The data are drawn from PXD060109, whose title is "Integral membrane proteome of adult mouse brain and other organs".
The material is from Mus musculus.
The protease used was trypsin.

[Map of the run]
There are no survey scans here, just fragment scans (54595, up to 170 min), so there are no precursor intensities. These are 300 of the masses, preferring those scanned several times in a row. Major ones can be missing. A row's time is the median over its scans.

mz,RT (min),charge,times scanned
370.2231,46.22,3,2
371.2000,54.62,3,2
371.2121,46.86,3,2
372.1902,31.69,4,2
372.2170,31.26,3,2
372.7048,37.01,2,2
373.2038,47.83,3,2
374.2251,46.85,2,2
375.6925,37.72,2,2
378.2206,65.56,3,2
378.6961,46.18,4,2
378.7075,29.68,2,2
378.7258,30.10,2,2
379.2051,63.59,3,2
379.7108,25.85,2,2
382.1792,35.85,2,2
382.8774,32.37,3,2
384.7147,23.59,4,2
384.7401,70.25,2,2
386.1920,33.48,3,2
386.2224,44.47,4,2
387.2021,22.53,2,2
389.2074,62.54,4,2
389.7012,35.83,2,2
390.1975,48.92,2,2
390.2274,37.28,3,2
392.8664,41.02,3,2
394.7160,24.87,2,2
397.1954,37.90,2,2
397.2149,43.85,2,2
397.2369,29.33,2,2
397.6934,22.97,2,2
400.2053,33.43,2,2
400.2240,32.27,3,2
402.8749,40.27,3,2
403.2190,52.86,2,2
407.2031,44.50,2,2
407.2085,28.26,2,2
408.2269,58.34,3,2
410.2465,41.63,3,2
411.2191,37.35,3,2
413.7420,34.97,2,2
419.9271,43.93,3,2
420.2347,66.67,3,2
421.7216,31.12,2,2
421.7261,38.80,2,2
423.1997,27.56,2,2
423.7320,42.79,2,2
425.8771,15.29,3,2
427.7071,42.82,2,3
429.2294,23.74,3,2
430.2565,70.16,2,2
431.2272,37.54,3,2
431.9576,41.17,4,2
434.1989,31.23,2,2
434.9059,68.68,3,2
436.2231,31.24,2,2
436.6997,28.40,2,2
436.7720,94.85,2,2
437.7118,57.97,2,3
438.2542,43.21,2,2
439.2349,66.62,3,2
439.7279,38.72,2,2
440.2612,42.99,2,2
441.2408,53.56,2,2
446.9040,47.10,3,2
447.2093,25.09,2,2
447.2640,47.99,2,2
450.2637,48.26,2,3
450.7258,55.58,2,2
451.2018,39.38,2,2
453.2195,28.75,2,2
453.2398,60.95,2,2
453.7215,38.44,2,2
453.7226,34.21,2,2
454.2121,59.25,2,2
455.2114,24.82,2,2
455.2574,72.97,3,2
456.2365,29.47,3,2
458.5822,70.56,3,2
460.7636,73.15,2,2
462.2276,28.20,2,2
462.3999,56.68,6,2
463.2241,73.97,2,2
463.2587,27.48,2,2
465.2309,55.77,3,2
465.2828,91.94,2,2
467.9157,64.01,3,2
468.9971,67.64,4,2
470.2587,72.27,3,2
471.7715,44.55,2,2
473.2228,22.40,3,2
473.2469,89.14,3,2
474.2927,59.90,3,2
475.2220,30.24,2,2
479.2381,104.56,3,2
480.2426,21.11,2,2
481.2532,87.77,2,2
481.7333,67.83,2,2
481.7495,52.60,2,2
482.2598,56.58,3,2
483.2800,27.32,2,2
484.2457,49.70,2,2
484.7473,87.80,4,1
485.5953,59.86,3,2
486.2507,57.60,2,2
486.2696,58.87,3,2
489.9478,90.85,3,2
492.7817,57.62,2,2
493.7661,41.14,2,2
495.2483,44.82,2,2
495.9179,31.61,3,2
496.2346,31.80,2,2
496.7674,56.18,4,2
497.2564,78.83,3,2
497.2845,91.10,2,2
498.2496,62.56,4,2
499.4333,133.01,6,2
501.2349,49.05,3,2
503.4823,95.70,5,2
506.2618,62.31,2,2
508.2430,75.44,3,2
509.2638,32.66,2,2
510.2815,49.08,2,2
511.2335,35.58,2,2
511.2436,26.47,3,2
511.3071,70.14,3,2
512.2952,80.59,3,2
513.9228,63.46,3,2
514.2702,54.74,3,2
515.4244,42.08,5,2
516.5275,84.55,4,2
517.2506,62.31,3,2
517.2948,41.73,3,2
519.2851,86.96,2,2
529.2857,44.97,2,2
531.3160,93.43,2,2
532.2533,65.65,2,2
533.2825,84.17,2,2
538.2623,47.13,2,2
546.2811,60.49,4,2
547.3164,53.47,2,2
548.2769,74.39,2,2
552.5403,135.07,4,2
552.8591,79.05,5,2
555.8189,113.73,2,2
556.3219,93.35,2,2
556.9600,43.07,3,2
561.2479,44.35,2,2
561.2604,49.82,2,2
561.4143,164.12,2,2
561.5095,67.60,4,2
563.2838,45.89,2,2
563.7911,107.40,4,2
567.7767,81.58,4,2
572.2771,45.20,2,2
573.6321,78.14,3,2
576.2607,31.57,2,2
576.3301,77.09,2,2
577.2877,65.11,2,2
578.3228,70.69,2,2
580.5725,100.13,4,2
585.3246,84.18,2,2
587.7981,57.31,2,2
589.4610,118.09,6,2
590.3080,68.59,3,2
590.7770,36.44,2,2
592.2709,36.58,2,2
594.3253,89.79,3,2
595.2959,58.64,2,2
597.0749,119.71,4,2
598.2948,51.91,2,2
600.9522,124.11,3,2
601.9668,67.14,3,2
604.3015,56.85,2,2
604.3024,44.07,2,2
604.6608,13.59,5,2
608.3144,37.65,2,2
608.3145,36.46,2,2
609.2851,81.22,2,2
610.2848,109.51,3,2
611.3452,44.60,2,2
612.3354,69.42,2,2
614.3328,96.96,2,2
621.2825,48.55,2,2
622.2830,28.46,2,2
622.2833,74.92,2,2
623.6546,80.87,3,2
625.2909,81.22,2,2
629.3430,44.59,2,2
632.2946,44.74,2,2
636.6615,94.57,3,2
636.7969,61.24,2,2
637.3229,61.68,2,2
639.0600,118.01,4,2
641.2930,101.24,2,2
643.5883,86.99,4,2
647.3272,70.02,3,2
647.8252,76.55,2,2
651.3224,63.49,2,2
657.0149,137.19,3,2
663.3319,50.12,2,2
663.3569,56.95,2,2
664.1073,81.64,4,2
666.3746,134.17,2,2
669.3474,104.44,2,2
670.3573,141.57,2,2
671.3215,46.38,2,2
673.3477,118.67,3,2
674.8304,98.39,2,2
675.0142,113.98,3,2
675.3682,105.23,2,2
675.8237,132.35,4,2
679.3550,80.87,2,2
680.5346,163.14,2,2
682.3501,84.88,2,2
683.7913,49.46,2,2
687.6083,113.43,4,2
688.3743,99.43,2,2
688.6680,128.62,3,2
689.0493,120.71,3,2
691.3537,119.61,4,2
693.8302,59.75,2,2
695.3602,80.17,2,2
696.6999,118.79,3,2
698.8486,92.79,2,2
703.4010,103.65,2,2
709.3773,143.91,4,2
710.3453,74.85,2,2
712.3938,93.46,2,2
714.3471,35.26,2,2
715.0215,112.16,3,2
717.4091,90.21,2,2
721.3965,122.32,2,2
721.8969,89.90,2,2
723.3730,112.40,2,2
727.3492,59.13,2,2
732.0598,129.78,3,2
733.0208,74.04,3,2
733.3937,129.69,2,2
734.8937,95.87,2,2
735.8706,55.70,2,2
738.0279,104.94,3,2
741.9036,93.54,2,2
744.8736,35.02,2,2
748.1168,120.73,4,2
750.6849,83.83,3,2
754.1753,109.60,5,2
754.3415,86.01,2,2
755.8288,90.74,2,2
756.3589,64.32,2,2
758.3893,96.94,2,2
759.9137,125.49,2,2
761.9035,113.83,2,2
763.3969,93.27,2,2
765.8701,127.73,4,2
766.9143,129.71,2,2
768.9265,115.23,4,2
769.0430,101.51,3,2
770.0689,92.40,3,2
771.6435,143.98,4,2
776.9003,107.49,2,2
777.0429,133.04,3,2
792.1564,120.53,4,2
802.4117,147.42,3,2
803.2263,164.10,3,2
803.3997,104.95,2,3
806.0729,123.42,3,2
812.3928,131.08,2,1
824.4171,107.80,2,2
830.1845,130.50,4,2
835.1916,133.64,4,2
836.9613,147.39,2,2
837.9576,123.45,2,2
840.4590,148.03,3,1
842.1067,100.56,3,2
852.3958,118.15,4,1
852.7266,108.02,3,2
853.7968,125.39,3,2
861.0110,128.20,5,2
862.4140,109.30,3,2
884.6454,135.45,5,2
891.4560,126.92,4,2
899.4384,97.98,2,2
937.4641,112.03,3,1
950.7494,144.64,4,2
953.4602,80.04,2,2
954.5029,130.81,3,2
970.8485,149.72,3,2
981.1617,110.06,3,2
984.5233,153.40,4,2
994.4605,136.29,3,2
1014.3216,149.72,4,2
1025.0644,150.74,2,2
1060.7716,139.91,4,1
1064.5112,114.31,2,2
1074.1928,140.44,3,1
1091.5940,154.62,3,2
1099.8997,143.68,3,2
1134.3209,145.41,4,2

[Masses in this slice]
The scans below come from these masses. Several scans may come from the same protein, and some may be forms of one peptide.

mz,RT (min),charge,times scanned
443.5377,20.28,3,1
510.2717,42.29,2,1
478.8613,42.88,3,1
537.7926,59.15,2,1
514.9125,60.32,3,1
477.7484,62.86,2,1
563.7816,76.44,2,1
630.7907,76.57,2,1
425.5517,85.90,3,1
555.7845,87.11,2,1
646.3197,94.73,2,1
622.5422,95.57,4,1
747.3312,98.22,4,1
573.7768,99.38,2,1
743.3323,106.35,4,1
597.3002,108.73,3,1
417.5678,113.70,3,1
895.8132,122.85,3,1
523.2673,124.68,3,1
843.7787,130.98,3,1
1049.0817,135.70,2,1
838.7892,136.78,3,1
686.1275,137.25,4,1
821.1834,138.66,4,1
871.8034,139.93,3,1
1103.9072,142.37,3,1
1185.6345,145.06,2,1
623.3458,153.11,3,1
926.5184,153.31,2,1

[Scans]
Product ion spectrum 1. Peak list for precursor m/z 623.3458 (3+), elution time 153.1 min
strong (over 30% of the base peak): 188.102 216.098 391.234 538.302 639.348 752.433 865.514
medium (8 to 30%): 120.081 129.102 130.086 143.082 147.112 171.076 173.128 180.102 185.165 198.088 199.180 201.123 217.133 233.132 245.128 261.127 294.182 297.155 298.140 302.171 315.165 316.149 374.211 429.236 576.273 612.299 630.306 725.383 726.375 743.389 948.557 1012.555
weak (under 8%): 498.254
Best candidate: NTVISDLLM[+15.9949]ILTFPFK (near certain)
From: P2Y purinoceptor 12 (P2ry12, Q9CPV9)
Peak annotations: {"147.112": "y1 +K", "294.182": "y2 +F", "391.234": "y3 +P", "538.302": "y4 +F", "639.348": "y5 +T", "752.433": "y6 +L", "865.514": "y7 +I", "1012.555": "y8 +M[+15.9949]", "216.098": "b2 +NT", "315.165": "b3 +V", "630.306": "b6 +ISD", "743.389": "b7 +L", "129.102": "y1-H2O", "130.086": "y1-NH3", "374.211": "y3-NH3", "948.557": "y8-CH4SO", "198.088": "b2-H2O", "297.155": "b3-H2O", "298.140": "b3-NH3", "498.254": "b5-NH3", "612.299": "b6-H2O", "725.383": "b7-H2O", "726.375": "b7-NH3", "188.102": "a2", "173.128": "internal TV-CO", "201.123": "internal TV", "217.133": "internal FP-CO", "233.132": "internal LM[+15.9949]-CO", "245.128": "internal FP", "261.127": "internal LM[+15.9949]", "316.149": "internal ISD", "429.236": "internal ISDL", "120.081": "immonium F"}

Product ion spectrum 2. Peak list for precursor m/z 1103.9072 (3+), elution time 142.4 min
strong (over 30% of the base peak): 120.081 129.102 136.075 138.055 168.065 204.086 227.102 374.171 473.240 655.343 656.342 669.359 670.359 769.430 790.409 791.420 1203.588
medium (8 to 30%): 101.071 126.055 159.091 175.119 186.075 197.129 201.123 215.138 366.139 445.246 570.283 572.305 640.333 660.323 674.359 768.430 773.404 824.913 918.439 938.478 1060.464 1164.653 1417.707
Best candidate: [+27.9949]-IRVENPNSLLDQSTALLTLWVDREGENAK (long shot) or IRVENPNS[+27.9949]LLDQSTALLTLWVDREGENAK (long shot)
From: Ankyrin-1 (Ank1, Q02357), if the peptide is right
Peak annotations for the leading candidate: {"918.439": "y8", "1203.588": "y10 +WV", "1417.707": "y12 +TL", "938.478": "b8", "1164.653": "b10 +LL", "640.333": "b11²⁺ +D", "129.102": "y1-H2O", "201.123": "y2-NH3", "824.913": "b15-H2O²⁺", "101.071": "immonium Q", "159.091": "immonium W"}

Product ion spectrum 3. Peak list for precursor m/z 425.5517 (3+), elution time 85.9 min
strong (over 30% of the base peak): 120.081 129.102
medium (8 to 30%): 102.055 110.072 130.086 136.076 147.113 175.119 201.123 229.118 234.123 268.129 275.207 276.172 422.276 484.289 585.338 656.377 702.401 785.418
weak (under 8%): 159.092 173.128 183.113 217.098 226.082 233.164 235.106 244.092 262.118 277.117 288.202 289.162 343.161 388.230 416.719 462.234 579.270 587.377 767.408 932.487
Best candidate: VENFEAYFKK (near certain)
From: Receptor-type tyrosine-protein phosphatase eta (Ptprj, Q64455)
Peak annotations: {"147.113": "y1 +K", "275.207": "y2 +K", "422.276": "y3 +F", "585.338": "y4 +Y", "656.377": "y5 +A", "785.418": "y6 +E", "932.487": "y7 +F", "229.118": "b2 +VE", "343.161": "b3 +N", "129.102": "y1-H2O", "130.086": "y1-NH3", "767.408": "y6-H2O", "201.123": "a2", "226.082": "internal EN-H2O", "234.123": "internal NF-CO", "235.106": "internal AY", "244.092": "internal EN", "262.118": "internal NF", "276.172": "internal FK", "277.117": "internal FE", "102.055": "immonium E", "120.081": "immonium F", "136.076": "immonium Y"}

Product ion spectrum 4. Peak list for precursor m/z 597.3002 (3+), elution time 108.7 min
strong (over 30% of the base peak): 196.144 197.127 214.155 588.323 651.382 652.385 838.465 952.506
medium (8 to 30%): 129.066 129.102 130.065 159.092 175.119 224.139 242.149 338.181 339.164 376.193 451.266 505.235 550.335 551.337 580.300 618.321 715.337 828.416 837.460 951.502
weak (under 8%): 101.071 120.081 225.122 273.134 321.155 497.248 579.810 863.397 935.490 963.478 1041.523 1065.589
Best candidate: NIDRSEIVNMLEGSGR (very likely)
From: Ankyrin-1 (Ank1, Q02357)
Peak annotations: {"175.119": "y1 +R", "376.193": "y4 +GSG", "505.235": "y5 +E", "618.321": "y6 +L", "863.397": "y8 +NM", "715.337": "b6", "828.416": "b7 +I", "1041.523": "b9 +VN"}
Probably mixed in: QINWTVLYR (2+), giving b2 242.149, y2 338.181, y3 451.266, y4 550.335, y5 651.382, y6 837.460, y7 951.502

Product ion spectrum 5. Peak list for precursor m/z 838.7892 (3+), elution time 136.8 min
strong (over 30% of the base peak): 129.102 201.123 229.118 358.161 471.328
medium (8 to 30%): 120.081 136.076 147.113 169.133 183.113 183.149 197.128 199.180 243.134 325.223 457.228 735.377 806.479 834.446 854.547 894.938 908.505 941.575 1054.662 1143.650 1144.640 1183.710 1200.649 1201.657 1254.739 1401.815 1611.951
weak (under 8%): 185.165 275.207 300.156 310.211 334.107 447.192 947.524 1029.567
Best candidate: DIEVLEGM[+15.9949]PLFAELSGNLVPVKK (near certain)
From: Ankyrin-1 (Ank1, Q02357)
Peak annotations: {"147.113": "y1 +K", "275.207": "y2 +K", "471.328": "y4 +PV", "854.547": "y8", "941.575": "y9 +S", "1054.662": "y10 +L", "1183.710": "y11 +E", "1254.739": "y12 +A", "1401.815": "y13 +F", "1611.951": "y15 +PL", "806.479": "y15²⁺", "908.505": "y17²⁺ +GM[+15.9949]", "1029.567": "y19²⁺ +LE", "229.118": "b2 +DI", "358.161": "b3 +E", "457.228": "b4 +V", "129.102": "y1-H2O", "201.123": "a2", "169.133": "internal VP-CO", "197.128": "internal VP", "243.134": "internal IE", "300.156": "internal LEG", "310.211": "internal LVP", "325.223": "internal PVK", "334.107": "internal EGM[+15.9949]", "447.192": "internal LEGM[+15.9949]", "120.081": "immonium F"}

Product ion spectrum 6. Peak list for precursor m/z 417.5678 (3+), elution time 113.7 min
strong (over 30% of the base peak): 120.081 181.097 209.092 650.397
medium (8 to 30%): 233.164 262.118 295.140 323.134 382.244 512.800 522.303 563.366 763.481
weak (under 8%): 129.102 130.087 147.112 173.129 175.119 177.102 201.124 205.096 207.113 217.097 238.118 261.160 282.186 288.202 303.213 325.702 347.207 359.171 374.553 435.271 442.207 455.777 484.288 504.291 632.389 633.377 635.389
Best candidate: EPGGFLSFLRK (near certain)
From: Ankyrin-1 (Ank1, Q02357)
Peak annotations: {"147.112": "y1 +K", "303.213": "y2 +R", "563.366": "y4 +FL", "282.186": "y4²⁺", "650.397": "y5 +S", "325.702": "y5²⁺", "763.481": "y6 +L", "382.244": "y6²⁺", "455.777": "y7²⁺ +F", "484.288": "y8²⁺ +G", "512.800": "y9²⁺ +G", "374.553": "y10³⁺ +P", "129.102": "y1-H2O", "130.087": "y1-NH3", "632.389": "y5-H2O", "504.291": "y9-NH3²⁺", "209.092": "b2-H2O", "323.134": "b4-H2O", "173.129": "internal LS-CO", "177.102": "internal GF-CO", "201.124": "internal LS", "205.096": "internal GF", "233.164": "internal FL-CO", "261.160": "internal FL", "262.118": "internal GGF", "359.171": "internal PGGF", "120.081": "immonium F"}

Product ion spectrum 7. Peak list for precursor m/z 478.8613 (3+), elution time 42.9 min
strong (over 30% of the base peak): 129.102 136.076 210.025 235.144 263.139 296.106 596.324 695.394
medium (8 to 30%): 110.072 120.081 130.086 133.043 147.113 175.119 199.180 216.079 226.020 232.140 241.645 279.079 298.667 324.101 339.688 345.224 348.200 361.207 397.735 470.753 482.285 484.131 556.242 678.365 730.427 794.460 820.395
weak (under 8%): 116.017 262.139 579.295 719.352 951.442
Best candidate: C[+57.0215]YC[+57.0215]MTDDKVDK (near certain)
From: Ankyrin-1 (Ank1, Q02357)
Peak annotations: {"147.113": "y1 +K", "262.139": "y2 +D", "361.207": "y3 +V", "719.352": "y6 +DDK", "820.395": "y7 +T", "951.442": "y8 +M", "556.242": "y9²⁺ +C[+57.0215]", "324.101": "b2 +C[+57.0215]Y", "484.131": "b3 +C[+57.0215]", "129.102": "y1-H2O", "130.086": "y1-NH3", "133.043": "a1", "296.106": "a2", "136.076": "immonium Y"}
Probably mixed in: YVVNHLGR (2+), giving y1 175.119, y2 232.140, b2 263.139, y3 345.224, y4 482.285, y5 596.324, y6 695.394, y7 794.460

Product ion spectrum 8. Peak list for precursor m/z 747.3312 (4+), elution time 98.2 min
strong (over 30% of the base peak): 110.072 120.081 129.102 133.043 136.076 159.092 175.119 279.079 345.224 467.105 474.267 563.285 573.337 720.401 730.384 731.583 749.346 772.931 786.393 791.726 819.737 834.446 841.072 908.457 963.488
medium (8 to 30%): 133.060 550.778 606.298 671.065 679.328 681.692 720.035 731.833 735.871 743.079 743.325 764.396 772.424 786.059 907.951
Best candidate: no peptide assigned

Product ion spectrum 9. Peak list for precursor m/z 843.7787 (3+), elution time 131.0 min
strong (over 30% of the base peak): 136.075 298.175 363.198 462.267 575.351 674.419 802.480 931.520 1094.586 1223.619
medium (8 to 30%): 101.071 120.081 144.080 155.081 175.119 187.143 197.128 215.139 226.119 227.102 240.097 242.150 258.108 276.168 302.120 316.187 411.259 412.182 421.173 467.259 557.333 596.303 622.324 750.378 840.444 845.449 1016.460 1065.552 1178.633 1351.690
Best candidate: ITTIQGPEPGALQEYEQVLVSTR (near certain)
From: Ankyrin-1 (Ank1, Q02357)
Peak annotations: {"175.119": "y1 +R", "276.168": "y2 +T", "363.198": "y3 +S", "462.267": "y4 +V", "575.351": "y5 +L", "674.419": "y6 +V", "802.480": "y7 +Q", "931.520": "y8 +E", "1094.586": "y9 +Y", "1223.619": "y10 +E", "1351.690": "y11 +Q", "845.449": "y15²⁺", "215.139": "b2 +IT", "316.187": "b3 +T", "557.333": "b5 +IQ", "840.444": "b8 +GPE", "1065.552": "b11 +PGA", "1178.633": "b12 +L", "197.128": "b2-H2O", "298.175": "b3-H2O", "411.259": "b4-H2O", "187.143": "a2", "155.081": "internal GP", "226.119": "internal PGA", "227.102": "internal PE", "240.097": "internal QE-H2O", "242.150": "internal IQ", "258.108": "internal QE", "412.182": "internal QGPE", "421.173": "internal QEY", "467.259": "internal PGALQ", "596.303": "internal PGALQE", "101.071": "immonium Q", "136.075": "immonium Y"}

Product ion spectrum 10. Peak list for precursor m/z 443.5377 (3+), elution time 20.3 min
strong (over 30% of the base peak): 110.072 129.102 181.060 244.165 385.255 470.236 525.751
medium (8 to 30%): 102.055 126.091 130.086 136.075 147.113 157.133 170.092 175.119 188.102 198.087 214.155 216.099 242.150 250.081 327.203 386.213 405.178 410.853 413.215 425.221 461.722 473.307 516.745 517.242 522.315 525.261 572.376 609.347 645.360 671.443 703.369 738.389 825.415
Best candidate: NM[+15.9949]QNSESHPLR (near certain)
From: Receptor-type tyrosine-protein phosphatase eta (Ptprj, Q64455)
Peak annotations: {"175.119": "y1 +R", "385.255": "y3 +PL", "522.315": "y4 +H", "609.347": "y5 +S", "738.389": "y6 +E", "825.415": "y7 +S", "413.215": "y7²⁺", "470.236": "y8²⁺ +N", "461.722": "y8-NH3²⁺", "525.261": "y9-H2O²⁺", "525.751": "y9-NH3²⁺", "198.087": "b2-CH4SO", "102.055": "immonium E", "110.072": "immonium H"}

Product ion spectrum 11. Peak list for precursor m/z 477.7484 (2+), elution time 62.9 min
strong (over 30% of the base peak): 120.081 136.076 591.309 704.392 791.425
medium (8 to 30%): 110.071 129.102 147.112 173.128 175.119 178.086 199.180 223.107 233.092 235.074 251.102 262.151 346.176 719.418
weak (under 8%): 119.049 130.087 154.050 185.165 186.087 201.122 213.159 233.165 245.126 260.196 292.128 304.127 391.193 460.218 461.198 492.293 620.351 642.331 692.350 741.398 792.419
Best candidate: YSILSESR (near certain)
From: Ankyrin-1 (Ank1, Q02357)
Peak annotations: {"175.119": "y1 +R", "262.151": "y2 +S", "391.193": "y3 +E", "591.309": "y5 +LS", "704.392": "y6 +I", "791.425": "y7 +S", "251.102": "b2 +YS", "245.126": "y2-NH3", "460.218": "y4-H2O", "461.198": "y4-NH3", "233.092": "b2-H2O", "346.176": "b3-H2O", "223.107": "a2", "173.128": "internal SI-CO", "201.122": "internal SI", "136.076": "immonium Y"}

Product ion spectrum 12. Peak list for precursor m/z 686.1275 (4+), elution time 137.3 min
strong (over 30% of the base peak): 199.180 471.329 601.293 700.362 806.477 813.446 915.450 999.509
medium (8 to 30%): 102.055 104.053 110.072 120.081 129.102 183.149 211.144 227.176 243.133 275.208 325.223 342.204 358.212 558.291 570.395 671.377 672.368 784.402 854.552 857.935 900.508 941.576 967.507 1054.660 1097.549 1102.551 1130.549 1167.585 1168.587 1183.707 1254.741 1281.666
Against scan 5, this peptide measures about 227.14 Da heavier. The peaks in common include scan 5's y2, y4, y8, y9, y10, y11, y12 and y15²⁺.
Best candidate: SRDIEVLEGMPLFAELSGNLVPVKK (near certain)
From: Ankyrin-1 (Ank1, Q02357)
Peak annotations: {"275.208": "y2 +KK", "471.329": "y4 +PV", "570.395": "y5 +V", "854.552": "y8 +GNL", "941.576": "y9 +S", "1054.660": "y10 +L", "1183.707": "y11 +E", "1254.741": "y12 +A", "806.477": "y15²⁺ +PLF", "900.508": "y17²⁺ +GM", "601.293": "b5", "700.362": "b6 +V", "813.446": "b7 +L", "999.509": "b9 +EG", "1130.549": "b10 +M", "129.102": "y1-H2O", "672.368": "a6", "1102.551": "a10", "183.149": "internal PL-CO", "211.144": "internal PL", "243.133": "internal IE", "325.223": "internal PVK", "342.204": "internal IEV", "358.212": "internal PLF", "558.291": "internal PLFAE", "671.377": "internal PLFAEL", "102.055": "immonium E", "104.053": "immonium M", "120.081": "immonium F"}

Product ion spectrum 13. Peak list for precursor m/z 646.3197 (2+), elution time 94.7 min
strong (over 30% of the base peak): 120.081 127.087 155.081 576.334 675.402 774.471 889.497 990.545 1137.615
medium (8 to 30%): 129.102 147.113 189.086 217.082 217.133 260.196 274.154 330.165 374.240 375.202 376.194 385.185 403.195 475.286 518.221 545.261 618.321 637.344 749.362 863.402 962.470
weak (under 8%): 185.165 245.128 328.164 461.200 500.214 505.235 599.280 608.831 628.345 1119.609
Compared with scan 4, the neutral mass is about 498.25 Da lighter. Recurring here: scan 4's y4, y5, y6 and y8. Moved by the same mass: that scan's b6 to 217.082 (b2 here), b7 to 330.165 (b3 here).
Best candidate: SEIVNMLEGSGR (near certain)
From: Ankyrin-1 (Ank1, Q02357)
Peak annotations: {"376.194": "y4", "505.235": "y5 +E", "618.321": "y6 +L", "749.362": "y7 +M", "863.402": "y8 +N", "962.470": "y9 +V", "217.082": "b2 +SE", "330.165": "b3 +I", "189.086": "a2"}
Probably mixed in: GPFTDVVTTNLK (2+), giving y1 147.113, b2 155.081, y2 260.196, y3 374.240, b4 403.195, y4 475.286, b5 518.221, y5 576.334, y6 675.402, y7 774.471, y8 889.497, y9 990.545, y10 1137.615

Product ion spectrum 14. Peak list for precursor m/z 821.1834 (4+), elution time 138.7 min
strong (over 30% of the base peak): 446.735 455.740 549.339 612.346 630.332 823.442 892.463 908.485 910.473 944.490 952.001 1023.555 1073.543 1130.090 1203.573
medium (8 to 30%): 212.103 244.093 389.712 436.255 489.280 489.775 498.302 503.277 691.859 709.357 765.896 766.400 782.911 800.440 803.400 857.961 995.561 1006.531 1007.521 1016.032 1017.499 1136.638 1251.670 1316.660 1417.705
Best candidate: IRVENPNSLLDQSTALLTLWVDREGENAK (near certain)
From: Ankyrin-1 (Ank1, Q02357)
Peak annotations: {"803.400": "y7", "1017.499": "y9 +VD", "1203.573": "y10 +W", "1316.660": "y11 +L", "1417.705": "y12 +T", "709.357": "y12²⁺", "765.896": "y13²⁺ +L", "857.961": "y15²⁺ +AL", "908.485": "y16²⁺ +T", "952.001": "y17²⁺ +S", "1016.032": "y18²⁺ +Q", "1073.543": "y19²⁺ +D", "1130.090": "y20²⁺ +L", "498.302": "b4", "612.346": "b5 +N", "823.442": "b7 +PN", "910.473": "b8 +S", "455.740": "b8²⁺", "1023.555": "b9 +L", "1136.638": "b10 +L", "1251.670": "b11 +D", "1007.521": "y18-NH3²⁺", "892.463": "b8-H2O", "446.735": "b8-H2O²⁺", "1006.531": "b9-NH3", "503.277": "b9-H2O²⁺", "995.561": "a9", "212.103": "internal NP", "244.093": "internal EN", "766.400": "y13²⁺ iso1"}

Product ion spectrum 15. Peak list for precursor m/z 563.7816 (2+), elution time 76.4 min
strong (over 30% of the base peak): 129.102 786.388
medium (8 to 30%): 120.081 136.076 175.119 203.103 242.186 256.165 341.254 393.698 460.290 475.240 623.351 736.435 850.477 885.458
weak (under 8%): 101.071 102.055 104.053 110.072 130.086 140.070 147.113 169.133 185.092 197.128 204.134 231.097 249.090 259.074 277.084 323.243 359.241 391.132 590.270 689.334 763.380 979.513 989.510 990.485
Best candidate: M[+15.9949]ENLYTALR (near certain)
From: Ankyrin-1 (Ank1, Q02357)
Peak annotations: {"175.119": "y1 +R", "359.241": "y3 +AL", "460.290": "y4 +T", "623.351": "y5 +Y", "736.435": "y6 +L", "850.477": "y7 +N", "979.513": "y8 +E", "277.084": "b2 +M[+15.9949]E", "391.132": "b3 +N", "259.074": "b2-H2O", "249.090": "a2", "102.055": "immonium E", "104.053": "immonium M", "136.076": "immonium Y"}
Probably mixed in: IKVPVDWNR (2+), giving b2 242.186, b3 341.254, y3 475.240, y4 590.270, y5 689.334, y6 786.388, y7 885.458

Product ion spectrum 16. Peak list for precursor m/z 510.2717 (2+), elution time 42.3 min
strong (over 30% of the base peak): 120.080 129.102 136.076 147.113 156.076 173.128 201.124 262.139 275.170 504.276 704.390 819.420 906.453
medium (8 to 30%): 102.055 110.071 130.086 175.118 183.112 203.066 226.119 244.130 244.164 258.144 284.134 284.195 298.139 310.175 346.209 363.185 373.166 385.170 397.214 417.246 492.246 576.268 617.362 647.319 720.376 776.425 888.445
Best candidate: LSDSLSAAQK (near certain)
From: Probable G-protein coupled receptor 132 (Gpr132, Q9Z282)
Peak annotations: {"147.113": "y1 +K", "275.170": "y2 +Q", "346.209": "y3 +A", "417.246": "y4 +A", "504.276": "y5 +S", "617.362": "y6 +L", "704.390": "y7 +S", "819.420": "y8 +D", "906.453": "y9 +S", "201.124": "b2 +LS", "129.102": "y1-H2O", "130.086": "y1-NH3", "258.144": "y2-NH3", "244.130": "y5-NH3²⁺", "888.445": "y9-H2O", "183.112": "b2-H2O", "298.139": "b3-H2O", "385.170": "b4-H2O", "173.128": "a2", "203.066": "internal SD"}

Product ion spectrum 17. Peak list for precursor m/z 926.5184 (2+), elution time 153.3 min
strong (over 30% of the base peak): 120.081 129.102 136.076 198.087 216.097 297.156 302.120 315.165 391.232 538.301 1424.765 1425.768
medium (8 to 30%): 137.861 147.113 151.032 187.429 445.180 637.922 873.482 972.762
Against scan 1, this peptide measures about 15.99 Da lighter. Recurring here: that scan's b2, b3, y1, y3 and y4.
Best candidate: NTVISDLLMILTFPFK (very likely)
From: P2Y purinoceptor 12 (P2ry12, Q9CPV9)
Peak annotations: {"147.113": "y1 +K", "391.232": "y3 +PF", "538.301": "y4 +F", "216.097": "b2 +NT", "315.165": "b3 +V", "129.102": "y1-H2O", "198.087": "b2-H2O", "297.156": "b3-H2O", "120.081": "immonium F"}

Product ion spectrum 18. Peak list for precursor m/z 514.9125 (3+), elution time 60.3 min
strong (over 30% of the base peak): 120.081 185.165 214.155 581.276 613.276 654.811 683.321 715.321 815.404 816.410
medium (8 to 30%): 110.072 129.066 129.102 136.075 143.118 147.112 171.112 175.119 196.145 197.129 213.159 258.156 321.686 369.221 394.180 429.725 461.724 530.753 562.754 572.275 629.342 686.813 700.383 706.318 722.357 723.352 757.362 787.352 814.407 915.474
Best candidate: LGFTSDTDRVEM[+15.9949]R (near certain)
From: Ankyrin-1 (Ank1, Q02357)
Peak annotations: {"175.119": "y1 +R", "461.724": "y7²⁺", "562.754": "y9²⁺ +SD", "613.276": "y10²⁺ +T", "686.813": "y11²⁺ +F", "715.321": "y12²⁺ +G", "171.112": "b2 +LG", "258.156": "y2-CH4SO", "429.725": "y7-CH4SO²⁺", "530.753": "y9-CH4SO²⁺", "581.276": "y10-CH4SO²⁺", "654.811": "y11-CH4SO²⁺", "683.321": "y12-CH4SO²⁺", "706.318": "y12-H2O²⁺", "143.118": "a2", "120.081": "immonium F"}

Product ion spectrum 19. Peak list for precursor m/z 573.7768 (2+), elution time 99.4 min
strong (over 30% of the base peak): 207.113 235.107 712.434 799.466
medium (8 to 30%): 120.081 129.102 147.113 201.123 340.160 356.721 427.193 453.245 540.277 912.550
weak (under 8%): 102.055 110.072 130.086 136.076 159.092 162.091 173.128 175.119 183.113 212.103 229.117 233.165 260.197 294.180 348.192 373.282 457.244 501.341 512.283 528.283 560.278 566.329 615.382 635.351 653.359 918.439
Against scan 3, the neutral mass is about 128.09 Da lighter. The peaks in common include that scan's b2 and y1. Shifted by that mass: scan 3's y3 to 294.180 (y2 here), y4 to 457.244 (y3 here), y5 to 528.283 (y4 here).
Best candidate: VENFEAYFK (near certain)
From: Receptor-type tyrosine-protein phosphatase eta (Ptprj, Q64455)
Peak annotations: {"147.113": "y1 +K", "294.180": "y2 +F", "457.244": "y3 +Y", "528.283": "y4 +A", "918.439": "y7 +NFE", "229.117": "b2 +VE", "129.102": "y1-H2O", "130.086": "y1-NH3", "201.123": "a2", "102.055": "immonium E", "120.081": "immonium F", "136.076": "immonium Y"}
Probably mixed in: SFLSPNQILK (2+), giving b2 235.107, y2 260.197, b3 348.192, y3 373.282, y4 501.341, y5 615.382, y6 712.434, y7 799.466, y8 912.550

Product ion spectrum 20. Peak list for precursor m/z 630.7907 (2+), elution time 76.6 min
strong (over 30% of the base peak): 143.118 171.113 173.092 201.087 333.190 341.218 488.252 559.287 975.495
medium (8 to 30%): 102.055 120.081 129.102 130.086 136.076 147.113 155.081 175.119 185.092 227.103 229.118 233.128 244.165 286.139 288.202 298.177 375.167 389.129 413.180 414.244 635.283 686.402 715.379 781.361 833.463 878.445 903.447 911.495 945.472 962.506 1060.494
Best candidate: AEDSDAIPEWK (near certain)
From: Ankyrin-1 (Ank1, Q02357)
Peak annotations: {"147.113": "y1 +K", "333.190": "y2 +W", "559.287": "y4 +PE", "945.472": "y8", "1060.494": "y9 +D", "201.087": "b2 +AE", "129.102": "y1-H2O", "130.086": "y1-NH3", "173.092": "a2", "389.129": "internal DSDA", "413.180": "internal PEW", "102.055": "immonium E"}
Probably mixed in: GLDPYNM[+15.9949]LPPK (2+), giving b2 171.113, y2 244.165, b3 286.139, y3 341.218, y6 715.379, y7 878.445, y8 975.495

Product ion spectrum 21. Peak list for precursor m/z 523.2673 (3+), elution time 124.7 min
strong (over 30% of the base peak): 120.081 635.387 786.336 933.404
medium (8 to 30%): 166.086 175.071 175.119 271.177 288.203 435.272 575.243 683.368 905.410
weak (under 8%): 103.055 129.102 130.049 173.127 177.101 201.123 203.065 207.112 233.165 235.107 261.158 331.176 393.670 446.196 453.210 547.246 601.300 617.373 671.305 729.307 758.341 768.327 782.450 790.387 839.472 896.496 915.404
Best candidate: DSSREPGGFLSFLR (near certain)
From: Ankyrin-1 (Ank1, Q02357)
Peak annotations: {"175.119": "y1 +R", "288.203": "y2 +L", "435.272": "y3 +F", "635.387": "y5 +LS", "782.450": "y6 +F", "839.472": "y7 +G", "896.496": "y8 +G", "683.368": "y12²⁺", "203.065": "b2 +DS", "446.196": "b4 +SR", "575.243": "b5 +E", "729.307": "b7 +PG", "786.336": "b8 +G", "393.670": "b8²⁺", "933.404": "b9 +F", "271.177": "y2-NH3", "617.373": "y5-H2O", "768.327": "b8-H2O", "915.404": "b9-H2O", "175.071": "a2", "547.246": "a5", "758.341": "a8", "905.410": "a9", "173.127": "internal LS-CO", "201.123": "internal LS", "207.112": "internal SF-CO", "233.165": "internal FL-CO", "235.107": "internal SF", "261.158": "internal FL", "120.081": "immonium F"}

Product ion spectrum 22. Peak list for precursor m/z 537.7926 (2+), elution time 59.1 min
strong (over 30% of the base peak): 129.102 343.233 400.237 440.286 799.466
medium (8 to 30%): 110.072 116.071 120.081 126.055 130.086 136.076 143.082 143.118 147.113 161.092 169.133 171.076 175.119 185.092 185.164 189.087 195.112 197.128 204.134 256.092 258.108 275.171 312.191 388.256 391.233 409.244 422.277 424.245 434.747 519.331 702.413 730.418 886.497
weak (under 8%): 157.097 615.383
Best candidate: TSSPSNLLGAK (near certain)
From: P2Y purinoceptor 12 (P2ry12, Q9CPV9)
Peak annotations: {"147.113": "y1 +K", "275.171": "y3 +GA", "388.256": "y4 +L", "615.383": "y6 +NL", "702.413": "y7 +S", "799.466": "y8 +P", "400.237": "y8²⁺", "886.497": "y9 +S", "189.087": "b2 +TS", "129.102": "y1-H2O", "130.086": "y1-NH3", "391.233": "y8-H2O²⁺", "434.747": "y9-H2O²⁺", "171.076": "b2-H2O", "258.108": "b3-H2O", "161.092": "a2", "157.097": "internal SP-CO", "185.092": "internal SP"}

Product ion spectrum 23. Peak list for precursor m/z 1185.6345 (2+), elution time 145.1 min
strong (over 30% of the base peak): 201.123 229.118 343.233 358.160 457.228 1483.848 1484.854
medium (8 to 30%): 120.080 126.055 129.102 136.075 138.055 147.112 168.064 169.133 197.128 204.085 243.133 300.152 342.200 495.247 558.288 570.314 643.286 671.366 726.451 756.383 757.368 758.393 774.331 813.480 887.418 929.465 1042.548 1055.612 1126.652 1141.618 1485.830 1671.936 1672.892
Against scan 5, this peptide measures about 144.09 Da lighter. Shared peaks include that scan's b2, b3, b4 and y1.
Best candidate: DIEVLEGMPLFAELSGNLVPVK (near certain)
From: Ankyrin-1 (Ank1, Q02357)
Peak annotations: {"147.112": "y1 +K", "343.233": "y3 +PV", "726.451": "y7", "813.480": "y8 +S", "1055.612": "y10 +EL", "1126.652": "y11 +A", "1483.848": "y14 +PLF", "1671.936": "y16 +GM", "229.118": "b2 +DI", "358.160": "b3 +E", "457.228": "b4 +V", "570.314": "b5 +L", "756.383": "b7 +EG", "887.418": "b8 +M", "129.102": "y1-H2O", "201.123": "a2", "169.133": "internal VP-CO", "197.128": "internal VP", "243.133": "internal IE", "342.200": "internal IEV", "558.288": "internal PLFAE", "120.080": "immonium F", "1484.854": "y14 iso1"}

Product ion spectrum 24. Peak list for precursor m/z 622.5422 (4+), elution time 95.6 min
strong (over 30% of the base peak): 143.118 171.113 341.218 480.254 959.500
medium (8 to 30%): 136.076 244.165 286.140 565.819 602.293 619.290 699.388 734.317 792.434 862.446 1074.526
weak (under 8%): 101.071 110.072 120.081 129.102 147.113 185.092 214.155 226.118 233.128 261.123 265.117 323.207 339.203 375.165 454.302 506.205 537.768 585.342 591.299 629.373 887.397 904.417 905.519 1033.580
Best candidate: YEDTQHILC[+57.0215]HLNITM[+15.9949]PPC[+57.0215]TK (toss-up)
From: Ankyrin-1 (Ank1, Q02357), if the peptide is right
Peak annotations: {"147.113": "y1 +K", "602.293": "y5", "375.165": "y6²⁺ +M[+15.9949]", "887.397": "b7", "129.102": "y1-H2O", "265.117": "a2", "101.071": "immonium Q", "110.072": "immonium H", "136.076": "immonium Y"}
Probably mixed in: GLDPYNMLPPK (2+), giving b2 171.113, y2 244.165, b3 286.140, y3 341.218, y4 454.302, y5 585.342, y6 699.388, y7 862.446, y8 959.500, y9 1074.526

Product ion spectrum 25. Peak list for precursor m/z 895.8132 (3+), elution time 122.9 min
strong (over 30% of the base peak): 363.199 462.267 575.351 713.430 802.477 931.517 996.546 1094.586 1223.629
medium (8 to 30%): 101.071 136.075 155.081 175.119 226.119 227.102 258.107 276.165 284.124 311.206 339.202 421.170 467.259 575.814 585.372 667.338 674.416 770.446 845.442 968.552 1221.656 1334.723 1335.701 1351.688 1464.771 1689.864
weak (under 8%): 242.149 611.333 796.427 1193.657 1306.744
Relative to scan 9, this peptide measures about 156.10 Da heavier. Recurring here: that scan's y5, y6, y7, y8, y9, y10, y11 and y15²⁺. Moved by the same mass: that scan's b5 to 713.430 (b6 here), b8 to 996.546 (b9 here), b11 to 1221.656 (b12 here), b12 to 1334.723 (b13 here).
Best candidate: RITTIQGPEPGALQEYEQVLVSTR (near certain)
From: Ankyrin-1 (Ank1, Q02357)
Peak annotations: {"175.119": "y1 +R", "276.165": "y2 +T", "363.199": "y3 +S", "462.267": "y4 +V", "575.351": "y5 +L", "674.416": "y6 +V", "802.477": "y7 +Q", "931.517": "y8 +E", "1094.586": "y9 +Y", "1223.629": "y10 +E", "1351.688": "y11 +Q", "1464.771": "y12 +L", "1689.864": "y15 +PGA", "845.442": "y15²⁺", "585.372": "b5", "713.430": "b6 +Q", "770.446": "b7 +G", "996.546": "b9 +PE", "575.814": "b11²⁺ +PG", "1221.656": "b12 +A", "611.333": "b12²⁺", "1334.723": "b13 +L", "796.427": "b15²⁺ +QE", "667.338": "y11-H2O²⁺", "968.552": "a9", "1193.657": "a12", "1306.744": "a13", "155.081": "internal GP", "226.119": "internal PGA", "227.102": "internal PE", "242.149": "internal IQ", "258.107": "internal QE", "284.124": "internal GPE", "339.202": "internal PGAL", "421.170": "internal QEY", "467.259": "internal PGALQ", "101.071": "immonium Q", "136.075": "immonium Y"}

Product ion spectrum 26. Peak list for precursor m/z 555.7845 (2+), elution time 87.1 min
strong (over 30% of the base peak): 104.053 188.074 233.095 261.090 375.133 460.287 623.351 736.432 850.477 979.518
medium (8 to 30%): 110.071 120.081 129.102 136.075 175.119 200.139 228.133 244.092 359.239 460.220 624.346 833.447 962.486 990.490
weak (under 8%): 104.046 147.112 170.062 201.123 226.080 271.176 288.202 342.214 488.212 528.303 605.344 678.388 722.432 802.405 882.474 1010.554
Compared with scan 15, this peptide measures about 15.99 Da lighter. Shared peaks include scan 15's y1, y3, y4, y5, y6, y7 and y8. Shifted by that mass: that scan's b2 to 261.090, b3 to 375.133.
Best candidate: MENLYTALR (near certain)
From: Ankyrin-1 (Ank1, Q02357)
Peak annotations: {"175.119": "y1 +R", "288.202": "y2 +L", "359.239": "y3 +A", "460.287": "y4 +T", "623.351": "y5 +Y", "736.432": "y6 +L", "850.477": "y7 +N", "979.518": "y8 +E", "261.090": "b2 +ME", "375.133": "b3 +N", "488.212": "b4 +L", "271.176": "y2-NH3", "342.214": "y3-NH3", "605.344": "y5-H2O", "833.447": "y7-NH3", "962.486": "y8-NH3", "233.095": "a2", "460.220": "a4", "200.139": "internal NL-CO", "226.080": "internal EN-H2O", "228.133": "internal NL", "244.092": "internal EN", "104.053": "immonium M", "136.075": "immonium Y"}

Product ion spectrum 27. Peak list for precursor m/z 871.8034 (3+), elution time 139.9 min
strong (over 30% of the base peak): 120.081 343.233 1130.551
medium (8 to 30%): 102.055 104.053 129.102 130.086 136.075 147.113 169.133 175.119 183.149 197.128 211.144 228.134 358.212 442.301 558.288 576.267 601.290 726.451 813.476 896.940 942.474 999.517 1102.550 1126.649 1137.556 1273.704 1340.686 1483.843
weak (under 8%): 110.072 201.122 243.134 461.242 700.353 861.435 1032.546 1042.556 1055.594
Against scan 12, the neutral mass is about 128.09 Da lighter. Recurring here: that scan's b5, b6, b9 and b10. Shifted by that mass: that scan's y2 to 147.113 (y1 here), y4 to 343.233 (y3 here), y5 to 442.301 (y4 here), y8 to 726.451 (y7 here), y9 to 813.476 (y8 here).
Best candidate: SRDIEVLEGMPLFAELSGNLVPVK (near certain)
From: Ankyrin-1 (Ank1, Q02357)
Peak annotations: {"147.113": "y1 +K", "343.233": "y3 +PV", "442.301": "y4 +V", "726.451": "y7 +GNL", "813.476": "y8 +S", "1055.594": "y10 +EL", "1126.649": "y11 +A", "1273.704": "y12 +F", "1483.843": "y14 +PL", "601.290": "b5", "700.353": "b6 +V", "942.474": "b8 +LE", "999.517": "b9 +G", "1130.551": "b10 +M", "1340.686": "b12 +PL", "129.102": "y1-H2O", "130.086": "y1-NH3", "1102.550": "a10", "169.133": "internal VP-CO", "183.149": "internal PL-CO", "197.128": "internal VP", "201.122": "internal LS", "211.144": "internal PL", "228.134": "internal NL", "243.134": "internal IE", "358.212": "internal PLF", "461.242": "internal LFAE", "558.288": "internal PLFAE", "102.055": "immonium E", "104.053": "immonium M", "120.081": "immonium F"}

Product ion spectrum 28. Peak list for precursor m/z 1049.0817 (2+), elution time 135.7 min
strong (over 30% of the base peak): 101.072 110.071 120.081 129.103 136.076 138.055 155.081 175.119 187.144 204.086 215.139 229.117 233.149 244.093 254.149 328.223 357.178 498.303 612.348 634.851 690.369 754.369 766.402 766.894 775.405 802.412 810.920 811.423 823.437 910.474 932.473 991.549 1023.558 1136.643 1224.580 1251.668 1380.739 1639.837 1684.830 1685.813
Against scan 14, the neutral mass is about 1184.56 Da lighter. Recurring here: that scan's b4, b5, b7, b8, b9, b10 and b11. Shifted by that mass: that scan's y12 to 233.149 (y2 here).
Best candidate: IRVENPNSLLDQSTALLTL (near certain)
From: Ankyrin-1 (Ank1, Q02357)
Peak annotations: {"233.149": "y2 +TL", "498.303": "b4", "612.348": "b5 +N", "823.437": "b7 +PN", "910.474": "b8 +S", "1023.558": "b9 +L", "1136.643": "b10 +L", "1251.668": "b11 +D", "690.369": "b12²⁺ +Q", "215.139": "y2-H2O", "328.223": "y3-H2O", "775.405": "b14-H2O²⁺", "810.920": "b15-H2O²⁺", "229.117": "internal VE", "244.093": "internal EN", "357.178": "internal LDQ", "101.072": "immonium Q", "811.423": "b15-H2O²⁺ iso1"}

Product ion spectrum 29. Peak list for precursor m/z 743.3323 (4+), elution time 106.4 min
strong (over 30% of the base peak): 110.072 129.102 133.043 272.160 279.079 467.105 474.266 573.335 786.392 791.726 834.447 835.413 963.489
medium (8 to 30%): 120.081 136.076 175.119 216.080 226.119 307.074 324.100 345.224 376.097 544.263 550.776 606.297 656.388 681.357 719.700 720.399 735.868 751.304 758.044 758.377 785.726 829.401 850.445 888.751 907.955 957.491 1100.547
Best candidate: no peptide assigned

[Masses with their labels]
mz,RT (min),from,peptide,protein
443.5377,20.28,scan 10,NM[+15.9949]QNSESHPLR,Ptprj
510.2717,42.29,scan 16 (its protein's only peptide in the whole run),LSDSLSAAQK,Gpr132 (rests on one peptide)
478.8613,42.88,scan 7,C[+57.0215]YC[+57.0215]MTDDKVDK,Ank1
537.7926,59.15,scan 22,TSSPSNLLGAK,P2ry12
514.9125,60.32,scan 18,LGFTSDTDRVEM[+15.9949]R,Ank1
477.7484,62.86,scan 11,YSILSESR,Ank1
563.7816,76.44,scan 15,M[+15.9949]ENLYTALR,Ank1
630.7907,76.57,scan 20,AEDSDAIPEWK,Ank1
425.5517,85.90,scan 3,VENFEAYFKK,Ptprj
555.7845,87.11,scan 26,MENLYTALR,Ank1
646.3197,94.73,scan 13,SEIVNMLEGSGR,Ank1
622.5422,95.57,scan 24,YEDTQHILC[+57.0215]HLNITM[+15.9949]PPC[+57.0215]TK (uncertain),"Ank1, if the peptide is right"
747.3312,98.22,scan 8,unknown,-
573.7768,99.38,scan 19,VENFEAYFK,Ptprj
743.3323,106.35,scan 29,unknown,-
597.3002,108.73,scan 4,NIDRSEIVNMLEGSGR,Ank1
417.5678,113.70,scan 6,EPGGFLSFLRK,Ank1
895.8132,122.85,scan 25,RITTIQGPEPGALQEYEQVLVSTR,Ank1
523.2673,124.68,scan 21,DSSREPGGFLSFLR,Ank1
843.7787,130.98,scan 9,ITTIQGPEPGALQEYEQVLVSTR,Ank1
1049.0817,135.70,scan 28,IRVENPNSLLDQSTALLTL,Ank1
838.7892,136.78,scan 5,DIEVLEGM[+15.9949]PLFAELSGNLVPVKK,Ank1
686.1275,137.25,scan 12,SRDIEVLEGMPLFAELSGNLVPVKK,Ank1
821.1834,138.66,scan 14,IRVENPNSLLDQSTALLTLWVDREGENAK,Ank1
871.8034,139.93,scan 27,SRDIEVLEGMPLFAELSGNLVPVK,Ank1
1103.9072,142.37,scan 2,[+27.9949]-IRVENPNSLLDQSTALLTLWVDREGENAK (only a guess),"Ank1, if the peptide is right"
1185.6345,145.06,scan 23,DIEVLEGMPLFAELSGNLVPVK,Ank1
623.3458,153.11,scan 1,NTVISDLLM[+15.9949]ILTFPFK,P2ry12
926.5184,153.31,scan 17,NTVISDLLMILTFPFK,P2ry12

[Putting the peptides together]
- Scans 1, 17 and 22: 2 peptides of P2Y purinoceptor 12 (P2ry12, Q9CPV9). These scans cover residues 71-86 and 138-148 of its 347 residues.
- Scans 3, 10 and 19: 3 peptides of Receptor-type tyrosine-protein phosphatase eta (Ptprj, Q64455). These scans cover residues 924-933 and 1087-1097 of its 1238 residues.
- Scans 4, 5, 6, 7, 9, 11, 12, 13, 14, 15, 18, 20, 21, 23, 25, 26, 27 and 28: 17 peptides of Ankyrin-1 (Ank1, Q02357). These scans cover residues 1254-1264, 1278-1302, 1327-1341, 1382-1402, 1431-1484, 1586-1596 and 1724-1747 of its 1862 residues. Scans 2 and 24 may belong here too.